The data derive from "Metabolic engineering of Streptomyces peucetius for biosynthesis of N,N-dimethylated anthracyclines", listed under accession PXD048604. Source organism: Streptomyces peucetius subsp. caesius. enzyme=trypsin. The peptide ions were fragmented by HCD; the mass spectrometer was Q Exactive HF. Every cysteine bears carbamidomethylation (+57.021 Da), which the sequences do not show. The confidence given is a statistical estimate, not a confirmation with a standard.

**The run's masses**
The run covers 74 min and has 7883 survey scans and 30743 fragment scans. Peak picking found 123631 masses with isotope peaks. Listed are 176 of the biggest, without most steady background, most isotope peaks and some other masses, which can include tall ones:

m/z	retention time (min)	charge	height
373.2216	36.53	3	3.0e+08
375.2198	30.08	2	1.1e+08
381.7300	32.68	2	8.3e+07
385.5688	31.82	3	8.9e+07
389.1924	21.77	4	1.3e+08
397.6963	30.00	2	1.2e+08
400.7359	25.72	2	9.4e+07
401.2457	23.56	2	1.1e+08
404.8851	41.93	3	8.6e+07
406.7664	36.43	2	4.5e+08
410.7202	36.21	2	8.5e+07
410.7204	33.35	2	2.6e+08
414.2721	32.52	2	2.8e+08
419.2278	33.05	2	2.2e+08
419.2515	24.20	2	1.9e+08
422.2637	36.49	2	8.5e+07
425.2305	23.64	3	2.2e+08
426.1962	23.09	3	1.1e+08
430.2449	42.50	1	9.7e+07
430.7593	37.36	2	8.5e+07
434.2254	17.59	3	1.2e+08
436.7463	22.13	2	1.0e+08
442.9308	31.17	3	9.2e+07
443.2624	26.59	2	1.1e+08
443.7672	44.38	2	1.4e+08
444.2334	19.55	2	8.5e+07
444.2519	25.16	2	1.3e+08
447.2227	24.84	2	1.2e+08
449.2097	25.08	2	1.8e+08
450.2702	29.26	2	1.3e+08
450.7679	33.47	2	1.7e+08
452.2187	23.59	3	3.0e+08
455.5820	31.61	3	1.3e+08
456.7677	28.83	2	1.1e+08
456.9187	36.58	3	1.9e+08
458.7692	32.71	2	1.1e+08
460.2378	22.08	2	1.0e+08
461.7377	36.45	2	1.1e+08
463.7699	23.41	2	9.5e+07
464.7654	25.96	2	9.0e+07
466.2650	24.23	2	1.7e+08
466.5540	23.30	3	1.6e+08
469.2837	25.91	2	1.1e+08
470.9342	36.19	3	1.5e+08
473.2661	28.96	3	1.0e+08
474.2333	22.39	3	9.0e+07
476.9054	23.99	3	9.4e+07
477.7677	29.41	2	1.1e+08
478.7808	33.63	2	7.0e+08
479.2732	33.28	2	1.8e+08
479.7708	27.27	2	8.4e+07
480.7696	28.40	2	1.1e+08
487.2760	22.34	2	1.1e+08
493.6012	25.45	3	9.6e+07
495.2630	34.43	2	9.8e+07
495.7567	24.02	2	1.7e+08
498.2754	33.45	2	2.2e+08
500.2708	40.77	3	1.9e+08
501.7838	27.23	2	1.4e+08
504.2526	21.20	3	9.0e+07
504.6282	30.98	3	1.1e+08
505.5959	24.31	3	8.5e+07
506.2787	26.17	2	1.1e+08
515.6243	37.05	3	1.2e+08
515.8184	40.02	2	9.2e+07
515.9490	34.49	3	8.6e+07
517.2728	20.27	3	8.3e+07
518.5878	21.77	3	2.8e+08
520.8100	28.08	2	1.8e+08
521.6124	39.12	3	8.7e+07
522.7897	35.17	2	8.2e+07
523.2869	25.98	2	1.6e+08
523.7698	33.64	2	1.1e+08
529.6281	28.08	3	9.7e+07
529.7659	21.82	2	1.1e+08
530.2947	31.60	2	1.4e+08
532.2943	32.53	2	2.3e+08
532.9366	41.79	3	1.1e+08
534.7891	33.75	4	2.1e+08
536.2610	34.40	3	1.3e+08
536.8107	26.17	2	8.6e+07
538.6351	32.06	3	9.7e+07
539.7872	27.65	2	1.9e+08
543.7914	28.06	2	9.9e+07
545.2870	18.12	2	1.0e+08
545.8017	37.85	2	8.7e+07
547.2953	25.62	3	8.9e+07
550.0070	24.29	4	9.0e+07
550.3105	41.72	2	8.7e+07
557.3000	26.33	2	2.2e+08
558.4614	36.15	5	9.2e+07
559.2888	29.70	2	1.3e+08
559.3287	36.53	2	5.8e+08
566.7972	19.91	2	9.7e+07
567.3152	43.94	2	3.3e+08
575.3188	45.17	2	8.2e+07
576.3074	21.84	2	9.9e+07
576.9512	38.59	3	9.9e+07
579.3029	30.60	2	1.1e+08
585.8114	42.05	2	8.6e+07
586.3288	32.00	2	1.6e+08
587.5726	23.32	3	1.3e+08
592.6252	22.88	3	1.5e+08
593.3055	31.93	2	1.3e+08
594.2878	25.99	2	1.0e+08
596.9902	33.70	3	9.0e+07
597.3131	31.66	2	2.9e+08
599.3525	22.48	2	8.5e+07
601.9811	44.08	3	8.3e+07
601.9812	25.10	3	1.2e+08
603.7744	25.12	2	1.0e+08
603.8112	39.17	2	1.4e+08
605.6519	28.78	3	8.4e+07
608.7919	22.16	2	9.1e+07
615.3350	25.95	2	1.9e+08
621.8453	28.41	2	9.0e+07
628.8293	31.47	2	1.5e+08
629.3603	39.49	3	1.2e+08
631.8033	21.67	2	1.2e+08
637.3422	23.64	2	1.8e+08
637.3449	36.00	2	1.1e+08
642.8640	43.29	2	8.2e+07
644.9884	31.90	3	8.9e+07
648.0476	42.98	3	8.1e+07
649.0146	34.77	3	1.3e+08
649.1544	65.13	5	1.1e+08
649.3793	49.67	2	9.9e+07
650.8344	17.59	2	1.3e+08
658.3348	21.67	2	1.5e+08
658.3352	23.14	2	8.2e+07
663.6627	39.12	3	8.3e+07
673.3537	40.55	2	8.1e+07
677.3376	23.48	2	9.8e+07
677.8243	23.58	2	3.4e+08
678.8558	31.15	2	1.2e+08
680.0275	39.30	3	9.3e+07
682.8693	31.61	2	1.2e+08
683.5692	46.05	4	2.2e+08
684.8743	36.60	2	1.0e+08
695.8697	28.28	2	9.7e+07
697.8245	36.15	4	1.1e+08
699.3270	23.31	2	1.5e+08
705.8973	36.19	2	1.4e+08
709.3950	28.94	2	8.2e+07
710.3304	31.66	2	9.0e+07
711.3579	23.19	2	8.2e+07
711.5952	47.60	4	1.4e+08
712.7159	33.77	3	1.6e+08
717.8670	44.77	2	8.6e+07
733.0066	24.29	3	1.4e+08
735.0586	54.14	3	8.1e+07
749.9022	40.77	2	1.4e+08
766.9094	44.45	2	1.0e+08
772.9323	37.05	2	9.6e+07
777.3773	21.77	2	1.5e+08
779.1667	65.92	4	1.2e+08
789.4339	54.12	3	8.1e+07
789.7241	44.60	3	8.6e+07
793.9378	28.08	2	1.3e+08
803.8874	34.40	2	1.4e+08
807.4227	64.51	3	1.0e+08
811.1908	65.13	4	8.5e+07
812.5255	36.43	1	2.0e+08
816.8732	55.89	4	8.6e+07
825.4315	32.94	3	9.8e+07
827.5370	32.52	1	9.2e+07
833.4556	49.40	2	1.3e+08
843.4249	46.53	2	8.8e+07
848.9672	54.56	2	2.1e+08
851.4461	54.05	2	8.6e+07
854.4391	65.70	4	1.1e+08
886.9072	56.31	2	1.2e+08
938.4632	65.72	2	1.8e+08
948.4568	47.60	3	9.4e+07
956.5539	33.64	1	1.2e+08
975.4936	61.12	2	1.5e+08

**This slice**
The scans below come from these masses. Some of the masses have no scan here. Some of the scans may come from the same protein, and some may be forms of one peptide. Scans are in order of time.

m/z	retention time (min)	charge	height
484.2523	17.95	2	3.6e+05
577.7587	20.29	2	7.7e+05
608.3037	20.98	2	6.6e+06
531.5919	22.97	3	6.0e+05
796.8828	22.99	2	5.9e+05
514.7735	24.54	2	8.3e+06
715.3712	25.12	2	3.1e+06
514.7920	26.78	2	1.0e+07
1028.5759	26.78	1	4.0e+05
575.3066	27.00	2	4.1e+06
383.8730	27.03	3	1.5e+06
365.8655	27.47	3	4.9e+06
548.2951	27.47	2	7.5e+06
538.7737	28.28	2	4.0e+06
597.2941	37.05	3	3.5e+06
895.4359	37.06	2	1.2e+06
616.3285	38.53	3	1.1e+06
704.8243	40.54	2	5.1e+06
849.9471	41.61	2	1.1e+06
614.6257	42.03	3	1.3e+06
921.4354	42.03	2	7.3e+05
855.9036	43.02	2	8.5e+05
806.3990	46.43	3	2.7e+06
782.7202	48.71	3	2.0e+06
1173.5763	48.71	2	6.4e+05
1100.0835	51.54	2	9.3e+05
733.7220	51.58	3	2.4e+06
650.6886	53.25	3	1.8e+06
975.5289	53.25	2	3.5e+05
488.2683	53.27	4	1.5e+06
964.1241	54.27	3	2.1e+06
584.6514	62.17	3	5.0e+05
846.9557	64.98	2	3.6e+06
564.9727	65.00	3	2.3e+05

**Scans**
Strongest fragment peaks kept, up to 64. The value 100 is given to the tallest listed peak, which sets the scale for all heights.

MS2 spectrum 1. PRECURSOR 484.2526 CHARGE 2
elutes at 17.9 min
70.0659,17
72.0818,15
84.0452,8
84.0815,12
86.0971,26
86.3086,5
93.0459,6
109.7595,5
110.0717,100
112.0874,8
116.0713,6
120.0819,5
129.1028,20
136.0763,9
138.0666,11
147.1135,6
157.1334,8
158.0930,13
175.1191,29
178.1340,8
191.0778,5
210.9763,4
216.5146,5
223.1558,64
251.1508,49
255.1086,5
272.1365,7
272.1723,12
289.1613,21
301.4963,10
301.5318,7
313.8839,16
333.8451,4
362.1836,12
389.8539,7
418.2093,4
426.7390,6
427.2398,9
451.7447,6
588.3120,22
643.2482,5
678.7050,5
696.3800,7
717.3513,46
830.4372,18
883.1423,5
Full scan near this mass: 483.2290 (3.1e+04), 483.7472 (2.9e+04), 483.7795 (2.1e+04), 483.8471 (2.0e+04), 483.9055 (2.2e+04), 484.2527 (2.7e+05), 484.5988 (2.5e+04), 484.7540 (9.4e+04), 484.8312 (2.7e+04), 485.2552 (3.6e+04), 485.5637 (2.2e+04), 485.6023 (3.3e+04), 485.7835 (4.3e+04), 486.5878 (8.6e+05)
Sequence: HLEAVENR (confident)
From: Uncharacterized protein (OGH68_07040, A0ABY6I5I3)
Peak labels: {"110.0717": "imm(H)", "223.1558": "a2", "251.1508": "b2", "717.3513": "y6", "175.1191": "y1", "86.0971": "imm(L/I)", "588.3120": "y5", "289.1613": "y2", "830.4372": "y7", "72.0818": "imm(V)", "158.0930": "y1-NH3", "362.1836": "b3-H2O", "84.0452": "imm(E-H2O)", "112.0874": "imm(R-NH3)", "272.1365": "y2-NH3", "418.2093": "y3"}

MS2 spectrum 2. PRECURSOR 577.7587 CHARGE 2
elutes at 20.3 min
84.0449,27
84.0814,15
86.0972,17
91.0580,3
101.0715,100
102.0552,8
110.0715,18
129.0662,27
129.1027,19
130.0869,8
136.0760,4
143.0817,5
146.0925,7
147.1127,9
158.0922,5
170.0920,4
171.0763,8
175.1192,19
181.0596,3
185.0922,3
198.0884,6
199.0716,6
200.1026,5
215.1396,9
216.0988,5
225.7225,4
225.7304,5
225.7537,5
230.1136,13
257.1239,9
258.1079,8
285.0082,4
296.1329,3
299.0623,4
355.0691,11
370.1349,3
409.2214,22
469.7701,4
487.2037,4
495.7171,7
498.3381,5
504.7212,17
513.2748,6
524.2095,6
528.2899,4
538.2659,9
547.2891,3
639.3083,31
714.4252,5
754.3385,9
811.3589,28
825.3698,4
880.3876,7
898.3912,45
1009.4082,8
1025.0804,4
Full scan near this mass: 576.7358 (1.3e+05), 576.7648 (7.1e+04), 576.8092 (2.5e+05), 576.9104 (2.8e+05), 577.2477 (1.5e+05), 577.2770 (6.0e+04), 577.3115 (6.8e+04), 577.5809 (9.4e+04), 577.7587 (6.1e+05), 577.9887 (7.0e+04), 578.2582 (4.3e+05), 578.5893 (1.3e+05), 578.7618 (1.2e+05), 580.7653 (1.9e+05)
Sequence: GAQSGDTESFR (confident)
From: TerD family protein (OGH68_24290, A0ABY6IBB1)
Peak labels: {"101.0715": "a2", "898.3912": "y8", "639.3083": "y5", "811.3589": "y7", "84.0449": "imm(E-H2O)", "129.0662": "b2", "409.2214": "y3", "175.1192": "y1", "504.7212": "y9-H2O^2+", "257.1239": "b3", "538.2659": "y4", "754.3385": "y6", "102.0552": "imm(E)", "880.3876": "y8-H2O", "198.0884": "int(QS-H2O)", "216.0988": "int(QS)", "200.1026": "int(AQ)", "158.0922": "y1-NH3"}

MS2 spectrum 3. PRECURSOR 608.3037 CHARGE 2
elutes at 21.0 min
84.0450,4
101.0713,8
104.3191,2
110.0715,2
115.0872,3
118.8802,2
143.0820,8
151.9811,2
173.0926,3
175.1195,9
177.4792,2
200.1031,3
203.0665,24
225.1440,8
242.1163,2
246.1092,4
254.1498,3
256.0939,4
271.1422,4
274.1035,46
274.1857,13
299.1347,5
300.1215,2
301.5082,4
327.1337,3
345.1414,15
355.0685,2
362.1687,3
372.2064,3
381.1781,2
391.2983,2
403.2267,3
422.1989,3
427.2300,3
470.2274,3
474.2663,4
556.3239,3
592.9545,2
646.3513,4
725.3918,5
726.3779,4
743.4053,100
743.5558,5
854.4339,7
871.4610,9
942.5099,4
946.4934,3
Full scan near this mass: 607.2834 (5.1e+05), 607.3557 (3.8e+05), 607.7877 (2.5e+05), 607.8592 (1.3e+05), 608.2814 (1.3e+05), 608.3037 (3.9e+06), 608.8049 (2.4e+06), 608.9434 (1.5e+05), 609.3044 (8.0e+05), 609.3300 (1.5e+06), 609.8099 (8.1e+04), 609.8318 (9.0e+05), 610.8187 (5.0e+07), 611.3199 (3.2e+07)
Sequence: SDAAQPTAAEVR (confident)
From: Uncharacterized protein (OGH68_07040, A0ABY6I5I3)
Peak labels: {"743.4053": "y7", "274.1035": "b3", "203.0665": "b2", "345.1414": "b4", "274.1857": "y2", "871.4610": "y8", "175.1195": "y1", "101.0713": "imm(Q)", "143.0820": "int(AA)", "854.4339": "y8-NH3", "725.3918": "y7-H2O", "256.0939": "b3-H2O", "246.1092": "a3", "474.2663": "y4", "726.3779": "y7-NH3", "942.5099": "y9", "646.3513": "y6", "84.0450": "imm(E-H2O)", "271.1422": "int(AAQ)", "115.0872": "int(AA-CO)", "200.1031": "int(AQ)", "427.2300": "y8-H2O^2+", "372.2064": "y7^2+", "403.2267": "y3", "327.1337": "b4-H2O", "470.2274": "int(PTAAE)", "173.0926": "int(TA)"}

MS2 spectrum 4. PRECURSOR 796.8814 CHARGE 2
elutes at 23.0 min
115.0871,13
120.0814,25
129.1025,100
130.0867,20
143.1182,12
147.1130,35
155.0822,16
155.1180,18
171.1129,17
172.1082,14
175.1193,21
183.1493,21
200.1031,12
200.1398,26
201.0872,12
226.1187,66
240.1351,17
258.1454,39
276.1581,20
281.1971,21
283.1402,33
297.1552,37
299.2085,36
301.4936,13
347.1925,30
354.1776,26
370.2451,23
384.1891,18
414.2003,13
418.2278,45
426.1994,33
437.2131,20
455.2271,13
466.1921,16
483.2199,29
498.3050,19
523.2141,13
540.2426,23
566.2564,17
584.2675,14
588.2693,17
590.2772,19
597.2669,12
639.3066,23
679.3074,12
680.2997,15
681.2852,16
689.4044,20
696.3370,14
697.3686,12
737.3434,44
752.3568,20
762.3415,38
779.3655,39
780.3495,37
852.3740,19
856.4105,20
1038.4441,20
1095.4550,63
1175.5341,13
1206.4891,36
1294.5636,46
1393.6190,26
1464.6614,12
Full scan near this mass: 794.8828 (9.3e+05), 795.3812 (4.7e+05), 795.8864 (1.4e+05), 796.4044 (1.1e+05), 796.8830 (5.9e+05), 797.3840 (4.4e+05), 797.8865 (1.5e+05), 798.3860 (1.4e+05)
Sequence: KAVAQGGEDFGDAAEK (confident)
Peak labels: {"129.1025": "y1-H2O", "1095.4550": "y11", "1294.5636": "y13", "418.2278": "y4", "737.3434": "y7", "258.1454": "y2-H2O", "299.2085": "b3", "1206.4891": "y12-NH3", "147.1130": "y1", "347.1925": "y3", "1393.6190": "y14", "200.1398": "b2", "120.0814": "imm(F)", "370.2451": "b4", "281.1971": "b3-H2O", "130.0867": "y1-NH3", "856.4105": "b9", "276.1581": "y2", "1038.4441": "y10", "590.2772": "y6", "852.3740": "y8", "498.3050": "b5", "588.2693": "b12^2+", "171.1129": "int(AV)", "172.1082": "int(AQ-CO)", "1175.5341": "b12", "200.1031": "int(AQ)", "1464.6614": "y15", "201.0872": "int(AE)", "143.1182": "int(AV-CO)"}

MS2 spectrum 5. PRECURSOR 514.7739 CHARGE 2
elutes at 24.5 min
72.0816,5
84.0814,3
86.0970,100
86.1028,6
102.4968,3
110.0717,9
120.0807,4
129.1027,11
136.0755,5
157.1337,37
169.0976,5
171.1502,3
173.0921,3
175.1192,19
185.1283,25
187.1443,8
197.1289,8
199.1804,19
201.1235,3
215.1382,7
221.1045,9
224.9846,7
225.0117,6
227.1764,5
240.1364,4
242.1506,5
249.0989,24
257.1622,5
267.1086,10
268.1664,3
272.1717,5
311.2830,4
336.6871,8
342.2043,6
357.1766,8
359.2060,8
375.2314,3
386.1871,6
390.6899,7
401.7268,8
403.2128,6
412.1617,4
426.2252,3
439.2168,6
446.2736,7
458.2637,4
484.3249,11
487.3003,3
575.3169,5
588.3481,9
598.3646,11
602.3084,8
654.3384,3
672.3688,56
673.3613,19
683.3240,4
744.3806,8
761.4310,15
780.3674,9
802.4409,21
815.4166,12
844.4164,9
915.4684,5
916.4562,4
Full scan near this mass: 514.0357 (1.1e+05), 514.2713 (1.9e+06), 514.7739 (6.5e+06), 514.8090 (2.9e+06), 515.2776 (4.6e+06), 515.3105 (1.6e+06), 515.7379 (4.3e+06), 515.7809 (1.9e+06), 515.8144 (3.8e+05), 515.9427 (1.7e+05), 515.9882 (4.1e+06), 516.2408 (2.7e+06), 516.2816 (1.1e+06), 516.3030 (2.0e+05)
Sequence: LAGDPEATVR (confident)
Peak labels: {"86.0970": "imm(L/I)", "672.3688": "y6", "157.1337": "a2", "185.1283": "b2", "175.1192": "y1", "844.4164": "y8", "336.6871": "y6^2+", "357.1766": "b4", "446.2736": "y4", "72.0816": "imm(V)", "575.3169": "y5", "242.1506": "b3", "257.1622": "y2-NH3", "375.2314": "y3", "201.1235": "int(TV)", "173.0921": "int(AT)"}

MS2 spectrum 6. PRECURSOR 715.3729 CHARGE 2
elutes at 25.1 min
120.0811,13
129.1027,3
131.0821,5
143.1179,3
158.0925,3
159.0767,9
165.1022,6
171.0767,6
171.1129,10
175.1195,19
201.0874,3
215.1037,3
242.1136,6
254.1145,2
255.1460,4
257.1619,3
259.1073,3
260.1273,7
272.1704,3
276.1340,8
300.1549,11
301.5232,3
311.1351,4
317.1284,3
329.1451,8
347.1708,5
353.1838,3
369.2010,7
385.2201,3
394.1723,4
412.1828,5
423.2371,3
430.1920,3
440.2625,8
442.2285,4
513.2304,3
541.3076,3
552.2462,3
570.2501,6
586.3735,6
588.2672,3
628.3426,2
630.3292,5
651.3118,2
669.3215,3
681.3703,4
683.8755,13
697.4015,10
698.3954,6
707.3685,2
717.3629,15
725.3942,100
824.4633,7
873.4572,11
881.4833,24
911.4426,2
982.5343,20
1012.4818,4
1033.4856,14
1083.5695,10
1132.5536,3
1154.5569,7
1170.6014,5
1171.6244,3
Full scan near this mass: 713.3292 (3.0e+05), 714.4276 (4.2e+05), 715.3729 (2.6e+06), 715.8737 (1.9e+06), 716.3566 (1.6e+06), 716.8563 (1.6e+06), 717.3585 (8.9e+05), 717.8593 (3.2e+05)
Sequence: SATSTTGVPSTPAPR (confident)
Peak labels: {"725.3942": "y7", "881.4833": "y9", "982.5343": "y10", "175.1195": "y1", "1083.5695": "y11", "159.0767": "b2", "329.1451": "b4-H2O", "440.2625": "y4", "260.1273": "b3", "824.4633": "y8", "242.1136": "b3-H2O", "1170.6014": "y12", "131.0821": "a2", "255.1460": "y2-NH3", "588.2672": "b7-H2O", "423.2371": "y4-NH3", "541.3076": "y5", "158.0925": "y1-NH3", "272.1704": "y2", "430.1920": "b5-H2O", "628.3426": "y6"}

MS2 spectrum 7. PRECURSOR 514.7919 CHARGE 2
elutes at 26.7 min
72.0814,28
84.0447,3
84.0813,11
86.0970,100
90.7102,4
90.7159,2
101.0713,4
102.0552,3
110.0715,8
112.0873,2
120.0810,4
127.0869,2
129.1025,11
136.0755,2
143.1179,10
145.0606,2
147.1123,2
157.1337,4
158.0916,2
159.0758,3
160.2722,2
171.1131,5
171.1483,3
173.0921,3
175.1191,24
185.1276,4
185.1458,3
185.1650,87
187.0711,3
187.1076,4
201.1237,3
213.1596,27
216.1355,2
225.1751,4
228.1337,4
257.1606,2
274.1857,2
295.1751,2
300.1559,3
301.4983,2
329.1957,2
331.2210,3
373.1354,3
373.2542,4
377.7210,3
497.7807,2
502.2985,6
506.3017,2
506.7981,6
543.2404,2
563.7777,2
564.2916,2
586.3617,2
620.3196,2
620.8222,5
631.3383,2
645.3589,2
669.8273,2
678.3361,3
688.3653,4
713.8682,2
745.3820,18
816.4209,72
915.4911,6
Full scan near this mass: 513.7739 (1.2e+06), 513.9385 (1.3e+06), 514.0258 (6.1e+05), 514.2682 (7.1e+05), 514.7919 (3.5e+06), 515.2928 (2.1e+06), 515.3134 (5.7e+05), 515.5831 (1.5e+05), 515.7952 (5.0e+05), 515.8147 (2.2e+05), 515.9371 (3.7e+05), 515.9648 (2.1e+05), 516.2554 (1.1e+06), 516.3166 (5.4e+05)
Sequence: IVAGGEEVVR (confident)
From: TerD family protein (OGH68_24290, A0ABY6IBB1)
Peak labels: {"86.0970": "imm(L/I)", "185.1650": "a2", "816.4209": "y8", "72.0814": "imm(V)", "213.1596": "b2", "175.1191": "y1", "745.3820": "y7", "143.1179": "int(VA-CO)", "502.2985": "y4", "915.4911": "y9", "171.1131": "int(VA)", "373.2542": "y3", "228.1337": "int(VAG)", "688.3653": "y6", "84.0447": "imm(E-H2O)", "102.0552": "imm(E)", "159.0758": "int(GE-CO)", "187.0711": "int(GE)", "373.1354": "int(GGEE)", "112.0873": "imm(R-NH3)", "158.0916": "y1-NH3", "274.1857": "y2", "257.1606": "y2-NH3", "631.3383": "y5"}

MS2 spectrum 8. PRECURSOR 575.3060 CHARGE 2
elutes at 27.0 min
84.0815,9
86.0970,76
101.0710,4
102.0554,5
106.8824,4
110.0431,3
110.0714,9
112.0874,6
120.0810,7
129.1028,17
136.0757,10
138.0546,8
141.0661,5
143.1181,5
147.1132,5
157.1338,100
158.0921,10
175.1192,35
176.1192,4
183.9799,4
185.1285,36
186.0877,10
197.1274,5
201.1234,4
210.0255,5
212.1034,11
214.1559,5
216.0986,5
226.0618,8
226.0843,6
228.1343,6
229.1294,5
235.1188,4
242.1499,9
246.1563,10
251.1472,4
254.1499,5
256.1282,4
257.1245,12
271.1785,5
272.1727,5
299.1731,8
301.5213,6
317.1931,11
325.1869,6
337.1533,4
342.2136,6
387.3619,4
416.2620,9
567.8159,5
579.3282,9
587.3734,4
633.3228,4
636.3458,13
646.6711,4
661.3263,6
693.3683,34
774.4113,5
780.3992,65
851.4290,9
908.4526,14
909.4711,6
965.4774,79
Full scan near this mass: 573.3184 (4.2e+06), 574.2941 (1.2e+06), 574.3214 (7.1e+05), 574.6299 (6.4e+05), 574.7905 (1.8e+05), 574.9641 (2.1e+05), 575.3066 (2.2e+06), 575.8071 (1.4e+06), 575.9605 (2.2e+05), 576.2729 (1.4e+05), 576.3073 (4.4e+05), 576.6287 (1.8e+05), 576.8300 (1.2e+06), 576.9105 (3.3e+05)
Sequence: ALGGASGGYVAAR (confident)
From: 2-amino-3-ketobutyrate coenzyme A ligase (kbl, A0ABY6IGE9)
Peak labels: {"157.1338": "a2", "965.4774": "y11", "86.0970": "imm(L/I)", "780.3992": "y8", "185.1285": "b2", "175.1192": "y1", "693.3683": "y7", "908.4526": "y10", "636.3458": "y6", "317.1931": "y3", "186.0877": "int(GGA)", "246.1563": "y2", "136.0757": "imm(Y)", "158.0921": "y1-NH3", "851.4290": "y9", "416.2620": "y4", "579.3282": "y5", "242.1499": "b3", "299.1731": "b4", "228.1343": "int(LGG)", "112.0874": "imm(R-NH3)", "271.1785": "a4", "229.1294": "y2-NH3", "216.0986": "int(GAS)", "214.1559": "a3"}

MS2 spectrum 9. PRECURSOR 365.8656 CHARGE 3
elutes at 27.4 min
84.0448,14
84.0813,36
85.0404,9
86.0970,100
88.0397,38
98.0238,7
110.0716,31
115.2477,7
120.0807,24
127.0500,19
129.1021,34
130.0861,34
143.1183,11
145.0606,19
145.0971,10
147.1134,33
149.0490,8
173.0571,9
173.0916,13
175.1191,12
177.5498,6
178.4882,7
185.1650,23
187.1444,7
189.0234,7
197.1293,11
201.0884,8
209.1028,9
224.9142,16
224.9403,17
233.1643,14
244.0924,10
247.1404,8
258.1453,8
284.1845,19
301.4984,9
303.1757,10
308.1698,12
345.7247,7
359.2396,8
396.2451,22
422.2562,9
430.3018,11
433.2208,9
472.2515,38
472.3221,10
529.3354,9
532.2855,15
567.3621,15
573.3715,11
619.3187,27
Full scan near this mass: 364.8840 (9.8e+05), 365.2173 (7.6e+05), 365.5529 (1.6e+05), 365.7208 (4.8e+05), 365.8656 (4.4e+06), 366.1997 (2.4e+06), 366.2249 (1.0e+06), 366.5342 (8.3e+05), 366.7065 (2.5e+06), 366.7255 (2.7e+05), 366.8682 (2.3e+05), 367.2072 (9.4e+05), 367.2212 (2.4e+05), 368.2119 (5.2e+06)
Sequence: DGDQIHAVIK (probable)
Peak labels: {"86.0970": "imm(L/I)", "88.0397": "a1", "84.0813": "imm(K-NH3)", "130.0861": "y1-NH3", "129.1021": "y1-H2O", "147.1134": "y1", "110.0716": "imm(H)", "396.2451": "y7-NH3^2+", "284.1845": "y5^2+", "145.0606": "a2", "567.3621": "y5", "84.0448": "imm(Q-NH3)", "308.1698": "int(HAV)", "430.3018": "y4", "173.0571": "b2"}

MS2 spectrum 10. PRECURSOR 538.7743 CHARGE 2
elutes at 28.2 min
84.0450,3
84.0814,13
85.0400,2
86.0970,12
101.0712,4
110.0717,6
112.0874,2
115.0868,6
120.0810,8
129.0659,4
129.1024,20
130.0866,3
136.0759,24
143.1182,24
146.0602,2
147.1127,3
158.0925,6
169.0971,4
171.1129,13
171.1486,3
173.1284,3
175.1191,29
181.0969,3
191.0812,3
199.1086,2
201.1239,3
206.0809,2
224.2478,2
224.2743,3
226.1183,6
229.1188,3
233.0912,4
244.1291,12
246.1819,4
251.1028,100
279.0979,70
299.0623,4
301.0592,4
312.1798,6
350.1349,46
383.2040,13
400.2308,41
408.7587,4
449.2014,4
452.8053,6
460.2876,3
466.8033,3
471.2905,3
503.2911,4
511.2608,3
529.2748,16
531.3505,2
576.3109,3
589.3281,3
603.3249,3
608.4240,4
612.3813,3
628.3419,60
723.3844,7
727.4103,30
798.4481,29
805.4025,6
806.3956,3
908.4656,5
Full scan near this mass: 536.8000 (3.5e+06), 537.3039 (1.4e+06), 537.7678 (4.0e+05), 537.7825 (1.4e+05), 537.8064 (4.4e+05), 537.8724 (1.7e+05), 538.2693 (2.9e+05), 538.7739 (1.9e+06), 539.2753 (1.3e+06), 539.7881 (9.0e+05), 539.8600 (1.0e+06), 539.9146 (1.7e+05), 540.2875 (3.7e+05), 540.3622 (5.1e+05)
Sequence: DYAVVEPQR (confident)
From: Uncharacterized protein (OGH68_07040, A0ABY6I5I3)
Peak labels: {"251.1028": "a2", "279.0979": "b2", "628.3419": "y5", "350.1349": "b3", "400.2308": "y3", "727.4103": "y6", "175.1191": "y1", "798.4481": "y7", "143.1182": "int(AV-CO)", "136.0759": "imm(Y)", "529.2748": "y4", "171.1129": "int(AV)", "383.2040": "y3-NH3", "158.0925": "y1-NH3", "226.1183": "int(PQ)", "101.0712": "imm(Q)", "449.2014": "b4", "229.1188": "int(VE)", "511.2608": "y4-H2O", "84.0450": "imm(E-H2O)", "201.1239": "int(VE-CO)", "112.0874": "imm(R-NH3)"}

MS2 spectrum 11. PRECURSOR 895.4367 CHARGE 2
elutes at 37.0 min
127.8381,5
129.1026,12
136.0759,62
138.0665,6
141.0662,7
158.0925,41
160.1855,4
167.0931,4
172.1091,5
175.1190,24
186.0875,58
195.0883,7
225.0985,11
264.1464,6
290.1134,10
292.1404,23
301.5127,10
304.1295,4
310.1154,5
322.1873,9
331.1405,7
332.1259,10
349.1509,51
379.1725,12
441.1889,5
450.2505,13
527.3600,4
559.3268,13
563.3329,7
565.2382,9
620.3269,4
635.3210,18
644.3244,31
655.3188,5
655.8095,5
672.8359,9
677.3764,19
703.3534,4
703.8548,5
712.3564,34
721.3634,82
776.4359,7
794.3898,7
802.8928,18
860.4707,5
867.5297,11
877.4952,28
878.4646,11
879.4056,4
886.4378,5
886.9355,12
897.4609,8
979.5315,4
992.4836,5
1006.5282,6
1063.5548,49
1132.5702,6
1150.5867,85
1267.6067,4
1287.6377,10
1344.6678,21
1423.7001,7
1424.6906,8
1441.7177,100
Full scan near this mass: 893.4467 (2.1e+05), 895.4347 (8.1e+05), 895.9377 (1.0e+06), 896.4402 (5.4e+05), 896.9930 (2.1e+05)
Sequence: NAYPGHSGETVNLQFR (confident)
From: TerD family protein (OGH68_24290, A0ABY6IBB1)
Peak labels: {"1441.7177": "y13", "1150.5867": "y10", "721.3634": "y13^2+", "136.0759": "imm(Y)", "186.0875": "b2", "349.1509": "b3", "1063.5548": "y9", "158.0925": "a2", "712.3564": "y13-H2O^2+", "644.3244": "y11^2+", "877.4952": "y7", "175.1190": "y1", "292.1404": "int(PGH)", "1344.6678": "y12", "677.3764": "y5", "635.3210": "y11-H2O^2+", "802.8928": "y14^2+", "450.2505": "y3", "379.1725": "int(PGHS)", "225.0985": "int(HS)", "332.1259": "b3-NH3", "1287.6377": "y11", "672.8359": "y12^2+", "565.2382": "int(PGHSGE)", "322.1873": "y2", "1424.6906": "y13-NH3", "331.1405": "b3-H2O", "794.3898": "y14-NH3^2+", "195.0883": "int(GH)", "776.4359": "y6", "563.3329": "y4", "1423.7001": "y13-H2O", "1006.5282": "y8", "1132.5702": "y10-H2O", "886.4378": "p-H2O^2+", "860.4707": "y7-NH3", "167.0931": "int(GH-CO)"}

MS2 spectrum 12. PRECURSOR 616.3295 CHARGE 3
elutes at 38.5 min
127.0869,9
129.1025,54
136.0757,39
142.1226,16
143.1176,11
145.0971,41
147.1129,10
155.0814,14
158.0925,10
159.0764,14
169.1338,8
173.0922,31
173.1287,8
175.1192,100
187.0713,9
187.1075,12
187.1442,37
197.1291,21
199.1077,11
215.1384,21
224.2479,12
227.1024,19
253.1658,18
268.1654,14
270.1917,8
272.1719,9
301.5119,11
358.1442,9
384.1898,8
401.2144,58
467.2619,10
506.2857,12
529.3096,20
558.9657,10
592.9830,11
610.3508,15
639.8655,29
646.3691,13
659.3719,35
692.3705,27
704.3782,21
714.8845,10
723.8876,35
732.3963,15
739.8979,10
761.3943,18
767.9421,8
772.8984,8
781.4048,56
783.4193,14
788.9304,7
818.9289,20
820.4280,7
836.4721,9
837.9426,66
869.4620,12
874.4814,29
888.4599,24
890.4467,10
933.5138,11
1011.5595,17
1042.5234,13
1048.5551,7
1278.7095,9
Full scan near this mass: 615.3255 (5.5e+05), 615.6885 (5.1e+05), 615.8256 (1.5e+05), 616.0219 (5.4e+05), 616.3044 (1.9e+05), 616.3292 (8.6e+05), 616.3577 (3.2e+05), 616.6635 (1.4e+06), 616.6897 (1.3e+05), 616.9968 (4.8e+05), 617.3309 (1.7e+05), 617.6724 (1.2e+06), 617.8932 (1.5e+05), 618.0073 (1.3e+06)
Sequence: ATLDEIRDAGLYKPER (likely); or ATIDEIRDAGLYKPER (unlikely)
I/L variants: identical fragment masses.
From: 2-amino-3-ketobutyrate coenzyme A ligase (kbl, A0ABY6IGE9)
Peak labels, assuming the first: {"175.1192": "y1", "837.9426": "y14^2+", "401.2144": "y3", "781.4048": "y13^2+", "145.0971": "a2", "136.0757": "imm(Y)", "187.1442": "int(TL-CO)", "659.3719": "y11^2+", "723.8876": "b13^2+", "173.0922": "b2", "692.3705": "y5", "888.4599": "y15^2+", "197.1291": "int(TL-H2O)", "215.1384": "int(TL)", "529.3096": "y4", "227.1024": "int(PE)", "155.0814": "b2-H2O", "159.0764": "int(DA-CO)", "268.1654": "b3-H2O", "1042.5234": "b10", "199.1077": "int(PE-CO)", "933.5138": "y8", "558.9657": "y14^3+", "158.0925": "y1-NH3", "467.2619": "y8^2+", "714.8845": "b13-H2O^2+", "187.0713": "int(DA)", "772.8984": "y13-NH3^2+", "270.1917": "int(IR)", "384.1898": "y3-NH3", "1048.5551": "y9"}

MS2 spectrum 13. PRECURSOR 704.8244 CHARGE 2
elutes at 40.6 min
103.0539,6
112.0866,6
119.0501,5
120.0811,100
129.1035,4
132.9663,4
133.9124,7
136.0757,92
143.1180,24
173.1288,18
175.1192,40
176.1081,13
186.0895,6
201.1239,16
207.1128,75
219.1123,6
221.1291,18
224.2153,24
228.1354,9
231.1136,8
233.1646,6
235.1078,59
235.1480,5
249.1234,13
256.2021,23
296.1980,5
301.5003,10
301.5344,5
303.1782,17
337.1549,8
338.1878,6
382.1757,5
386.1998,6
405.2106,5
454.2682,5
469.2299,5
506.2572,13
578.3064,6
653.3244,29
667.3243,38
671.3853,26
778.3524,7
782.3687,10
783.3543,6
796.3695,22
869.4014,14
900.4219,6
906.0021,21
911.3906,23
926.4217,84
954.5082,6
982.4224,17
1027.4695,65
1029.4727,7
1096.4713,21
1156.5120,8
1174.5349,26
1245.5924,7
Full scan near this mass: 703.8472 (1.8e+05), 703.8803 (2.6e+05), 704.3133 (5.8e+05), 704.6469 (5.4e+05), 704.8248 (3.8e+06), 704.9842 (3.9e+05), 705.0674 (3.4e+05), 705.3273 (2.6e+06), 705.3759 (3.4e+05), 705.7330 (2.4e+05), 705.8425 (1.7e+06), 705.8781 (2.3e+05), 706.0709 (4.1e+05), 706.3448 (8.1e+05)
Sequence: YAFTGSEFTTER (confident)
From: TerD family protein (OGH68_24290, A0ABY6IBB1)
Peak labels: {"120.0811": "imm(F)", "136.0757": "imm(Y)", "926.4217": "y8", "207.1128": "a2", "1027.4695": "y9", "235.1078": "b2", "175.1192": "y1", "653.3244": "y5", "1174.5349": "y10", "221.1291": "int(FT-CO)", "869.4014": "y7", "249.1234": "int(FT)", "506.2572": "y4", "782.3687": "y6", "231.1136": "int(FT-H2O)", "112.0866": "imm(R-NH3)", "219.1123": "int(AF)", "382.1757": "b3", "405.2106": "y3"}

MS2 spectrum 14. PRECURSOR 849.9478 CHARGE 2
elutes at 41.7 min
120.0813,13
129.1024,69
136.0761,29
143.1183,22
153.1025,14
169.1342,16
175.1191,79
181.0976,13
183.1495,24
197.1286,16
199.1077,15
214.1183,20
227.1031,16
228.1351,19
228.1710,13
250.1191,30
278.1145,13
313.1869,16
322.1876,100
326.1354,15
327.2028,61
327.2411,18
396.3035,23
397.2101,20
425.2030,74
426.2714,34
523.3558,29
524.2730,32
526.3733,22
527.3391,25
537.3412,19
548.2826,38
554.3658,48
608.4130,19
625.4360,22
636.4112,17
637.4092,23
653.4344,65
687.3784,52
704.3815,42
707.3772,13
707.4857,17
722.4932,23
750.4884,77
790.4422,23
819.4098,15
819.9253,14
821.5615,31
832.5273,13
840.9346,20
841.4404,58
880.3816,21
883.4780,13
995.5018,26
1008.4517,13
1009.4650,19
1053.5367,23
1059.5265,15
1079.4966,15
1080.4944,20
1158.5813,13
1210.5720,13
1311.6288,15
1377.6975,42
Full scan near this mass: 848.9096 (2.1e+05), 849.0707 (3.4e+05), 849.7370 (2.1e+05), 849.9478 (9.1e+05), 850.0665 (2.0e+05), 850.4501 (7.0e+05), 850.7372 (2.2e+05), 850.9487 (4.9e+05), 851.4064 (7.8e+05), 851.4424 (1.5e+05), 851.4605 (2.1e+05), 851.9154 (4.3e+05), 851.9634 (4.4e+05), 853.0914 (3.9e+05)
Sequence: no peptide assigned

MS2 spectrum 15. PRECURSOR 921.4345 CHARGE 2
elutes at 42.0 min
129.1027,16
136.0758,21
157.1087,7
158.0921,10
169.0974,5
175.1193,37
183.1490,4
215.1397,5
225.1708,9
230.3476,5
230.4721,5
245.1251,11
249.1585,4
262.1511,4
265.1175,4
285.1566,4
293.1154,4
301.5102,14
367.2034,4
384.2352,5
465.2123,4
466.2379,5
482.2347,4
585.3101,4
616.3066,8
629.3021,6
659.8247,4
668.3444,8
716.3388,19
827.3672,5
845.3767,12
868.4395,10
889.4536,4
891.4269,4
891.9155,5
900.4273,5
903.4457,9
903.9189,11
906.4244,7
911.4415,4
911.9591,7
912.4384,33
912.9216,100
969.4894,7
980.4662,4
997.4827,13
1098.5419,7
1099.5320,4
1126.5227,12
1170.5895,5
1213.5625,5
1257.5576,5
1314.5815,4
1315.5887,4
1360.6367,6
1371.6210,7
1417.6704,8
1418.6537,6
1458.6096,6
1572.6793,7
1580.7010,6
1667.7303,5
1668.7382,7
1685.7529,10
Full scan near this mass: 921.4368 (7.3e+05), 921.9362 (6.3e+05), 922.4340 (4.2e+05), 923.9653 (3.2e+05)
Sequence: RLNSGGPWEESFGYSR (confident)
Peak labels: {"912.9216": "p-NH3^2+", "175.1193": "y1", "912.4384": "p-H2O^2+", "136.0758": "imm(Y)", "716.3388": "y6", "997.4827": "b9", "1126.5227": "b10", "845.3767": "y7", "245.1251": "y2-NH3", "1685.7529": "y15", "158.0921": "y1-NH3", "868.4395": "b8", "1417.6704": "b13", "157.1087": "y1-H2O", "969.4894": "a9", "1668.7382": "y15-NH3", "1572.6793": "y14", "1371.6210": "y12", "1458.6096": "y13", "629.3021": "y5", "1360.6367": "b12", "1580.7010": "b14", "384.2352": "b3", "1213.5625": "b11", "1667.7303": "b15", "1257.5576": "y10", "827.3672": "y7-H2O", "1315.5887": "y11 isotope", "1314.5815": "y11", "367.2034": "b3-NH3", "482.2347": "y4", "262.1511": "y2", "465.2123": "y4-NH3", "980.4662": "b9-NH3", "585.3101": "b6"}

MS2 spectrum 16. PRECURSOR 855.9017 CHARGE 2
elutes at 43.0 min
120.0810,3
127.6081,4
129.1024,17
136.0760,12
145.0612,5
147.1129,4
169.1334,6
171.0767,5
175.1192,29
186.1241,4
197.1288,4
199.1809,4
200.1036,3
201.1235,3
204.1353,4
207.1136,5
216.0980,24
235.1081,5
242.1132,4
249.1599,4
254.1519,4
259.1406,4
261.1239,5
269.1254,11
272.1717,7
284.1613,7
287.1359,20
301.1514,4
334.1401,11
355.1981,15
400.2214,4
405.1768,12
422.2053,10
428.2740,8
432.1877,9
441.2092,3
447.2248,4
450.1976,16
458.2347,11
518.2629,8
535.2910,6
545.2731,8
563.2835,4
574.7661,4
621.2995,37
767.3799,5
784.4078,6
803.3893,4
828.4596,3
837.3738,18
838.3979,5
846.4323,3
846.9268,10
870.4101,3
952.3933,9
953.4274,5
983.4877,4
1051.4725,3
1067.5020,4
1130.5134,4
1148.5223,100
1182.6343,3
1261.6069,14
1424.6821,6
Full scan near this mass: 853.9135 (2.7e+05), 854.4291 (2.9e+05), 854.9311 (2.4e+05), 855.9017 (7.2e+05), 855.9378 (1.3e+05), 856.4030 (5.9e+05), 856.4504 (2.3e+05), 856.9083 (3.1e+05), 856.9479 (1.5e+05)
Sequence: SGAAYLPVDTDYPADR (confident)
Peak labels: {"1148.5223": "y10", "621.2995": "y5", "175.1192": "y1", "216.0980": "b3", "287.1359": "b4", "837.3738": "y7", "450.1976": "b5", "1261.6069": "y11", "136.0760": "imm(Y)", "269.1254": "b4-H2O", "458.2347": "y4", "422.2053": "a5", "432.1877": "b5-H2O", "952.3933": "y8", "545.2731": "b6-H2O", "535.2910": "a6", "169.1334": "int(PV-CO)", "1424.6821": "y12", "235.1081": "int(AY)", "207.1136": "int(AY-CO)", "145.0612": "b2", "261.1239": "int(YP)", "197.1288": "int(PV)", "1130.5134": "y10-H2O", "574.7661": "y10^2+", "563.2835": "b6", "803.3893": "y15-H2O^2+", "259.1406": "a4", "1051.4725": "y9", "441.2092": "y4-NH3", "200.1036": "int(GAA)"}

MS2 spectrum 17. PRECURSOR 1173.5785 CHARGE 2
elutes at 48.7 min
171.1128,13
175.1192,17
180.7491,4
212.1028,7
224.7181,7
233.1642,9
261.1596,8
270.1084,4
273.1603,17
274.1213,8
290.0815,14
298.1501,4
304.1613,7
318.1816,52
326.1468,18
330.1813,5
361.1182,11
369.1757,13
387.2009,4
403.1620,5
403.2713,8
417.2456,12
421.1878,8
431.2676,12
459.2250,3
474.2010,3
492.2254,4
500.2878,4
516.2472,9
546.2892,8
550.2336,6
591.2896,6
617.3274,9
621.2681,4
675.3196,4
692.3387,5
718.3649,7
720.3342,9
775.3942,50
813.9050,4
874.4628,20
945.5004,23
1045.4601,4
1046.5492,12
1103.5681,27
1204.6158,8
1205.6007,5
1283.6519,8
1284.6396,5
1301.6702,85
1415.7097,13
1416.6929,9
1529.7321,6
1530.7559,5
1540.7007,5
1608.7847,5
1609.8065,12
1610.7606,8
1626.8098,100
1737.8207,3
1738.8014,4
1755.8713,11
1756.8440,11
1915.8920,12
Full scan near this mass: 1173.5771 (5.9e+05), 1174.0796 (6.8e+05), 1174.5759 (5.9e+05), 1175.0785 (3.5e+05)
Sequence: AVFLCEPNNPTGTAVGTAELER (confident)
Peak labels: {"1626.8098": "y16", "1301.6702": "y13", "318.1816": "b3", "775.3942": "y7", "1103.5681": "y11", "945.5004": "y9", "874.4628": "y8", "326.1468": "int(PNN)", "175.1192": "y1", "290.0815": "int(CE)", "1415.7097": "y14", "171.1128": "b2", "431.2676": "b4", "417.2456": "y3", "1915.8920": "y18", "1046.5492": "y10", "617.3274": "y5", "720.3342": "b6", "233.1642": "int(FL-CO)", "1283.6519": "y13-H2O", "403.2713": "a4", "546.2892": "y4", "261.1596": "int(FL)", "421.1878": "int(FLC)", "274.1213": "int(LC)", "1204.6158": "y12", "1610.7606": "b16-H2O", "304.1613": "y2", "212.1028": "int(PN)", "550.2336": "int(FLCE)", "591.2896": "b5", "403.1620": "int(LCE)", "1284.6396": "y13-NH3", "1608.7847": "y16-H2O", "692.3387": "a6", "813.9050": "y16^2+"}

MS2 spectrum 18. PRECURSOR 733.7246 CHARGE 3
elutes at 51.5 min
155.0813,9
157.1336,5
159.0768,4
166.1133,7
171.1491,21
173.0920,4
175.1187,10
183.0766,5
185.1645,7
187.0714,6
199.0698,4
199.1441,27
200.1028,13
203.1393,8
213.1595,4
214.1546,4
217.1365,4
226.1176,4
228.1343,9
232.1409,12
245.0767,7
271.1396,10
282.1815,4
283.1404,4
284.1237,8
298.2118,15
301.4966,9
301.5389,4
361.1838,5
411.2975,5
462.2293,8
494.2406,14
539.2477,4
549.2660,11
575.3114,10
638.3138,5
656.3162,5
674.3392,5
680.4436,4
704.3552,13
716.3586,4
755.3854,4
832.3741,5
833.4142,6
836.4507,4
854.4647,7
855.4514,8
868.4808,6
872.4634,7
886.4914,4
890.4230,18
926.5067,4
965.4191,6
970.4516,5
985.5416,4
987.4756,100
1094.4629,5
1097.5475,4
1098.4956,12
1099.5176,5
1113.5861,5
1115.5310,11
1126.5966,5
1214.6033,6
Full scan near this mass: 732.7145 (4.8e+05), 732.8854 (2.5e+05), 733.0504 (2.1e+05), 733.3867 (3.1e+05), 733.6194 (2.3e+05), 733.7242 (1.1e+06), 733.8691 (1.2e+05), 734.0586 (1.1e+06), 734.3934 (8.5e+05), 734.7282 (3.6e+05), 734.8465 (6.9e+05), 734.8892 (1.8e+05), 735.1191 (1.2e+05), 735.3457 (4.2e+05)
Sequence: VVVLSTGSELVQPGEELTEGR (confident)
Peak labels: {"987.4756": "y9", "199.1441": "b2", "171.1491": "a2", "890.4230": "y8", "298.2118": "b3", "494.2406": "y9^2+", "704.3552": "y6", "232.1409": "y2", "1098.4956": "y10-NH3", "549.2660": "y10-H2O^2+", "1115.5310": "y10", "575.3114": "y5", "175.1187": "y1", "155.0813": "int(PG)", "228.1343": "int(VQ)", "462.2293": "y4", "284.1237": "int(PGE)", "185.1645": "int(VL-CO)", "872.4634": "b9", "854.4647": "b9-H2O", "187.0714": "int(GE)", "1214.6033": "y11", "361.1838": "y3", "411.2975": "b4", "970.4516": "y9-NH3", "213.1595": "int(VL)", "159.0768": "int(TG)", "985.5416": "b10", "226.1176": "int(QP)", "283.1404": "int(QPG)"}

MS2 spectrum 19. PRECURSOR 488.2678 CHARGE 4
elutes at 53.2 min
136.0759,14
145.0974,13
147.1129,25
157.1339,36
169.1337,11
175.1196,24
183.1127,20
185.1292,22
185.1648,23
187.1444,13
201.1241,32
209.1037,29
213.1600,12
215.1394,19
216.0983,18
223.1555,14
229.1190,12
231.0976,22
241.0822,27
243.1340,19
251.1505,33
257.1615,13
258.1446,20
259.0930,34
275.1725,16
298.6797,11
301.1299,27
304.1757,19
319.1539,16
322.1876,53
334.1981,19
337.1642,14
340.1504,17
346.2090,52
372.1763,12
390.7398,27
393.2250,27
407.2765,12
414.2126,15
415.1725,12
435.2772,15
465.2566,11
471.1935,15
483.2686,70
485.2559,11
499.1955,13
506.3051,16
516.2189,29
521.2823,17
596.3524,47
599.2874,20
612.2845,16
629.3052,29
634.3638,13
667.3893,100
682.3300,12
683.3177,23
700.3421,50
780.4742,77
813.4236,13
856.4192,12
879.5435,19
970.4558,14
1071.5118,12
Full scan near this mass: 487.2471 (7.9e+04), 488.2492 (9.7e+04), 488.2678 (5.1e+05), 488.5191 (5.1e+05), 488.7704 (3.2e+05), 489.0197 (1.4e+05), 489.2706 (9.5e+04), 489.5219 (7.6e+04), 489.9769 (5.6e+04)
Sequence: TNYHLAIEEVLALHAQK (confident)
Peak labels: {"667.3893": "y6", "780.4742": "y7", "483.2686": "y4", "322.1876": "int(HLA)", "346.2090": "y3", "700.3421": "b6", "596.3524": "y5", "157.1339": "int(LA-CO)", "259.0930": "int(EE)", "251.1505": "int(HL)", "201.1241": "int(EV-CO)", "209.1037": "int(HA)", "629.3052": "b5", "516.2189": "b4", "393.2250": "int(ALHA)", "301.1299": "int(YH)", "390.7398": "y7^2+", "241.0822": "int(EE-H2O)", "147.1129": "y1", "185.1648": "int(VL-CO)", "683.3177": "b6-NH3", "231.0976": "int(EE-CO)", "185.1292": "int(LA)", "258.1446": "y2-NH3", "879.5435": "y8", "215.1394": "int(IE-CO)", "334.1981": "y6^2+", "243.1340": "int(IE)", "216.0983": "b2", "612.2845": "b5-NH3", "275.1725": "y2", "414.2126": "int(YHL)", "136.0759": "imm(Y)", "223.1555": "int(HL-CO)", "337.1642": "int(HAQ)", "499.1955": "b4-NH3", "813.4236": "b7", "257.1615": "y2-H2O", "682.3300": "b6-H2O", "213.1600": "int(VL)", "415.1725": "int(NYH)", "1071.5118": "b9", "372.1763": "int(IEE)", "229.1190": "int(EV)", "298.6797": "y5^2+", "465.2566": "y4-H2O"}

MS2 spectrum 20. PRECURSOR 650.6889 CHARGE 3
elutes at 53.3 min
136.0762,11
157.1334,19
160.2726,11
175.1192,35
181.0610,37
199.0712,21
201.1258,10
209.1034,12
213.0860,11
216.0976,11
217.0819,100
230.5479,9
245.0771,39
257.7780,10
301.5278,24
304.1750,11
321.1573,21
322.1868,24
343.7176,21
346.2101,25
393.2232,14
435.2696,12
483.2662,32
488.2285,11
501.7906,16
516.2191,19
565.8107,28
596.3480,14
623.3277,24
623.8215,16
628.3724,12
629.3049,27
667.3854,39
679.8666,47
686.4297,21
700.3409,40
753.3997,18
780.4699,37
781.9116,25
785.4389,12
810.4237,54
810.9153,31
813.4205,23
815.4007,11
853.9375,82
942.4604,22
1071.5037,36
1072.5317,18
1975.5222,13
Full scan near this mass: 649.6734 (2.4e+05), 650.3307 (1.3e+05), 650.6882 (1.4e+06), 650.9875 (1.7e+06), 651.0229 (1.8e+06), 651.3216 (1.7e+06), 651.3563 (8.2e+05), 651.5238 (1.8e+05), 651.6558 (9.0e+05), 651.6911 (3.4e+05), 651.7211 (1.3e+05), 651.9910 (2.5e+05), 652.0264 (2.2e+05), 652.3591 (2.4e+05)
Same neutral mass as scan 19, in a different charge state and at about the same time. The peaks in common include that scan's b6, b7, b9, y3, y4, y5, y6 and y7.
Sequence: TNYHLAIEEVLALHAQK (confident)
Peak labels: {"700.3409": "b6", "667.3854": "y6", "780.4699": "y7", "1071.5037": "b9", "483.2662": "y4", "629.3049": "b5", "346.2101": "y3", "322.1868": "int(HLA)", "813.4205": "b7", "942.4604": "b8", "199.0712": "b2-NH3", "516.2191": "b4", "393.2232": "int(ALHA)", "596.3480": "y5", "435.2696": "int(HLAI)", "216.0976": "b2", "136.0762": "imm(Y)"}

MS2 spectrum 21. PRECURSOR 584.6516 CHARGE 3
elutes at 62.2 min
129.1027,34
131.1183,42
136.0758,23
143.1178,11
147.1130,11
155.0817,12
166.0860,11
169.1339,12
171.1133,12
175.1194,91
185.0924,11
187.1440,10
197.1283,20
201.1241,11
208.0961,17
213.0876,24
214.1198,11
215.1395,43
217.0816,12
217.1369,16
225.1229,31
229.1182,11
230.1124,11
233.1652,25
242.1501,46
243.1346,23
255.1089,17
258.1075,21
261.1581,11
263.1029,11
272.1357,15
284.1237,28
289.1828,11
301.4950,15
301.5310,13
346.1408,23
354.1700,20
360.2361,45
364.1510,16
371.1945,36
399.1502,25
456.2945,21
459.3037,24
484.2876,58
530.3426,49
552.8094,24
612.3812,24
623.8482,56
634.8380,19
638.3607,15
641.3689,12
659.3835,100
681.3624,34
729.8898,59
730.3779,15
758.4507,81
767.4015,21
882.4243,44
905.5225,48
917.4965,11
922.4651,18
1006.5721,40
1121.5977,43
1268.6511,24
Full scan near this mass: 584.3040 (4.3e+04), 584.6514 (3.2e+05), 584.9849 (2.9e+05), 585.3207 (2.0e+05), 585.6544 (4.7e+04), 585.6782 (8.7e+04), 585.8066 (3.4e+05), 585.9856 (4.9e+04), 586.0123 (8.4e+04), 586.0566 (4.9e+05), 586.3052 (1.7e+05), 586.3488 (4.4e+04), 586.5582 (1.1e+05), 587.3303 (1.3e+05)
Sequence: IQELFDTFVEAVGKR (confident)
Peak labels: {"659.3835": "y6", "175.1194": "y1", "758.4507": "y7", "530.3426": "y5", "905.5225": "y8", "242.1501": "b2", "360.2361": "y3", "215.1395": "int(EL-CO)", "1121.5977": "y10", "1006.5721": "y9", "371.1945": "b3", "225.1229": "b2-NH3", "233.1652": "int(LF-CO)", "459.3037": "y4", "1268.6511": "y11", "346.1408": "int(FDT-H2O)", "243.1346": "int(EL)", "258.1075": "int(QE)", "354.1700": "b3-NH3", "634.8380": "y11^2+", "364.1510": "int(FDT)", "171.1133": "int(AV)", "641.3689": "y6-H2O", "217.0816": "int(DT)", "201.1241": "int(VE-CO)", "229.1182": "int(VE)", "143.1178": "int(AV-CO)", "263.1029": "int(FD)", "261.1581": "int(LF)", "230.1124": "int(QE-CO)"}

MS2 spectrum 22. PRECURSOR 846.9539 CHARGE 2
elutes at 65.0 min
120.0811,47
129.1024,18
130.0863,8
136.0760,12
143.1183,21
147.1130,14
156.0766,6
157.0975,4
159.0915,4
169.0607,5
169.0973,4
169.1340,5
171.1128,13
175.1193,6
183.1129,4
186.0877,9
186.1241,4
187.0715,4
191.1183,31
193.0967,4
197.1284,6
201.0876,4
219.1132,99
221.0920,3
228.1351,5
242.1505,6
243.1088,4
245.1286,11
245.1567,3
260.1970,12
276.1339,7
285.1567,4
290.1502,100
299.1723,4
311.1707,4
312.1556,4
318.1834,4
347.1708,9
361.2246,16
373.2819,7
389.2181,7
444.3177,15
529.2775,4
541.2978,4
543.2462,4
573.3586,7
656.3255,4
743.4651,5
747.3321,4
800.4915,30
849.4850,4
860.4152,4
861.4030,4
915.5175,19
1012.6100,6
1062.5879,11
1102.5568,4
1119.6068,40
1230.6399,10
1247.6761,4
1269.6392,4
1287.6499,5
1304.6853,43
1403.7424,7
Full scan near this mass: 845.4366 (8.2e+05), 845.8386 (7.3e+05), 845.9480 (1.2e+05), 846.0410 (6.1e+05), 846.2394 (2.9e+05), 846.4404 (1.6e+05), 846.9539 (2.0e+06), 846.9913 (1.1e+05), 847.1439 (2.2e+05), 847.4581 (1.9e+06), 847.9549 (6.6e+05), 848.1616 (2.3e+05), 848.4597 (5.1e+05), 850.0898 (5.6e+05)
Sequence: FAAVGQGFDGGLEALLK (confident)
From: TerD family protein (OGH68_24290, A0ABY6IBB1)
Peak labels: {"290.1502": "b3", "219.1132": "b2", "120.0811": "imm(F)", "1304.6853": "y13", "1119.6068": "y11", "191.1183": "a2", "800.4915": "y8", "143.1183": "int(AV-CO)", "915.5175": "y9", "129.1024": "y1-H2O", "361.2246": "a4", "444.3177": "y4", "147.1130": "y1", "171.1128": "int(AV)", "260.1970": "y2", "1062.5879": "y10", "1230.6399": "y12-NH3", "186.0877": "int(GQ)", "130.0863": "y1-NH3", "373.2819": "y3", "1403.7424": "y14", "573.3586": "y5", "389.2181": "b4", "242.1505": "int(AAV)", "743.4651": "y7", "1287.6499": "y13-NH3", "228.1351": "int(AVG)", "157.0975": "int(VG)", "201.0876": "int(EA)", "1247.6761": "y12", "243.1088": "int(GQG)", "299.1723": "int(AAVG)", "285.1567": "int(VGQ)"}

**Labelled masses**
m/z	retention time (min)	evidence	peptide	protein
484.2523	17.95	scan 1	HLEAVENR	Uncharacterized protein (A0ABY6I5I3)
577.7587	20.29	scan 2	GAQSGDTESFR	TerD family protein (A0ABY6IBB1)
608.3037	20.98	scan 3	SDAAQPTAAEVR	Uncharacterized protein (A0ABY6I5I3)
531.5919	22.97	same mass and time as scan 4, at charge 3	KAVAQGGEDFGDAAEK	-
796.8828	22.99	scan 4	KAVAQGGEDFGDAAEK	-
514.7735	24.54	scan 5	LAGDPEATVR	-
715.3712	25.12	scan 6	SATSTTGVPSTPAPR	-
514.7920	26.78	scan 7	IVAGGEEVVR	TerD family protein (A0ABY6IBB1)
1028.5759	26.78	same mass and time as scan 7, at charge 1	IVAGGEEVVR	TerD family protein (A0ABY6IBB1)
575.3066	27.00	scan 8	ALGGASGGYVAAR	kbl
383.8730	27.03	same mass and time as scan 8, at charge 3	ALGGASGGYVAAR	kbl
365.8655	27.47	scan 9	DGDQIHAVIK	-
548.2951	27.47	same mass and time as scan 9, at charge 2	DGDQIHAVIK	-
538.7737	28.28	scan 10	DYAVVEPQR	Uncharacterized protein (A0ABY6I5I3)
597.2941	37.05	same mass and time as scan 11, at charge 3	NAYPGHSGETVNLQFR	TerD family protein (A0ABY6IBB1)
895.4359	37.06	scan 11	NAYPGHSGETVNLQFR	TerD family protein (A0ABY6IBB1)
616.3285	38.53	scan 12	ATLDEIRDAGLYKPER (I or L uncertain)	kbl
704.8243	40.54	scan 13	YAFTGSEFTTER	TerD family protein (A0ABY6IBB1)
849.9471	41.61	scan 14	not assigned	-
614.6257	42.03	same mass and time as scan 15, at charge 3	RLNSGGPWEESFGYSR	-
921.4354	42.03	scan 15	RLNSGGPWEESFGYSR	-
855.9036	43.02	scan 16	SGAAYLPVDTDYPADR	-
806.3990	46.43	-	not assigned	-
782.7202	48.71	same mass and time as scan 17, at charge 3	AVFLCEPNNPTGTAVGTAELER	-
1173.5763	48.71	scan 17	AVFLCEPNNPTGTAVGTAELER	-
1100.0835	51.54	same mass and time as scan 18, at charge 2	VVVLSTGSELVQPGEELTEGR	-
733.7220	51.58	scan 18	VVVLSTGSELVQPGEELTEGR	-
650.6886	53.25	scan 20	TNYHLAIEEVLALHAQK	-
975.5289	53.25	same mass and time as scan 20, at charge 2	TNYHLAIEEVLALHAQK	-
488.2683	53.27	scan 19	TNYHLAIEEVLALHAQK	-
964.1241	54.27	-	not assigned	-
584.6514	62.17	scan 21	IQELFDTFVEAVGKR	-
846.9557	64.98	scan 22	FAAVGQGFDGGLEALLK	TerD family protein (A0ABY6IBB1)
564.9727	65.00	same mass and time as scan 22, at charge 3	FAAVGQGFDGGLEALLK	TerD family protein (A0ABY6IBB1)

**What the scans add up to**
- Scans 1, 3 and 10: 3 peptides of Uncharacterized protein (OGH68_07040, A0ABY6I5I3). These scans cover residues 2-13, 26-33 and 97-105 of its 219 residues.
- Scans 2, 7, 11, 13 and 22: 5 peptides of TerD family protein (OGH68_24290, A0ABY6IBB1). These scans cover residues 71-81, 116-137, 152-168 and 532-547 of its 561 residues.
- Scans 8 and 12: 2 peptides of 2-amino-3-ketobutyrate coenzyme A ligase (kbl, A0ABY6IGE9). These scans cover residues 11-26 and 246-258 of its 397 residues.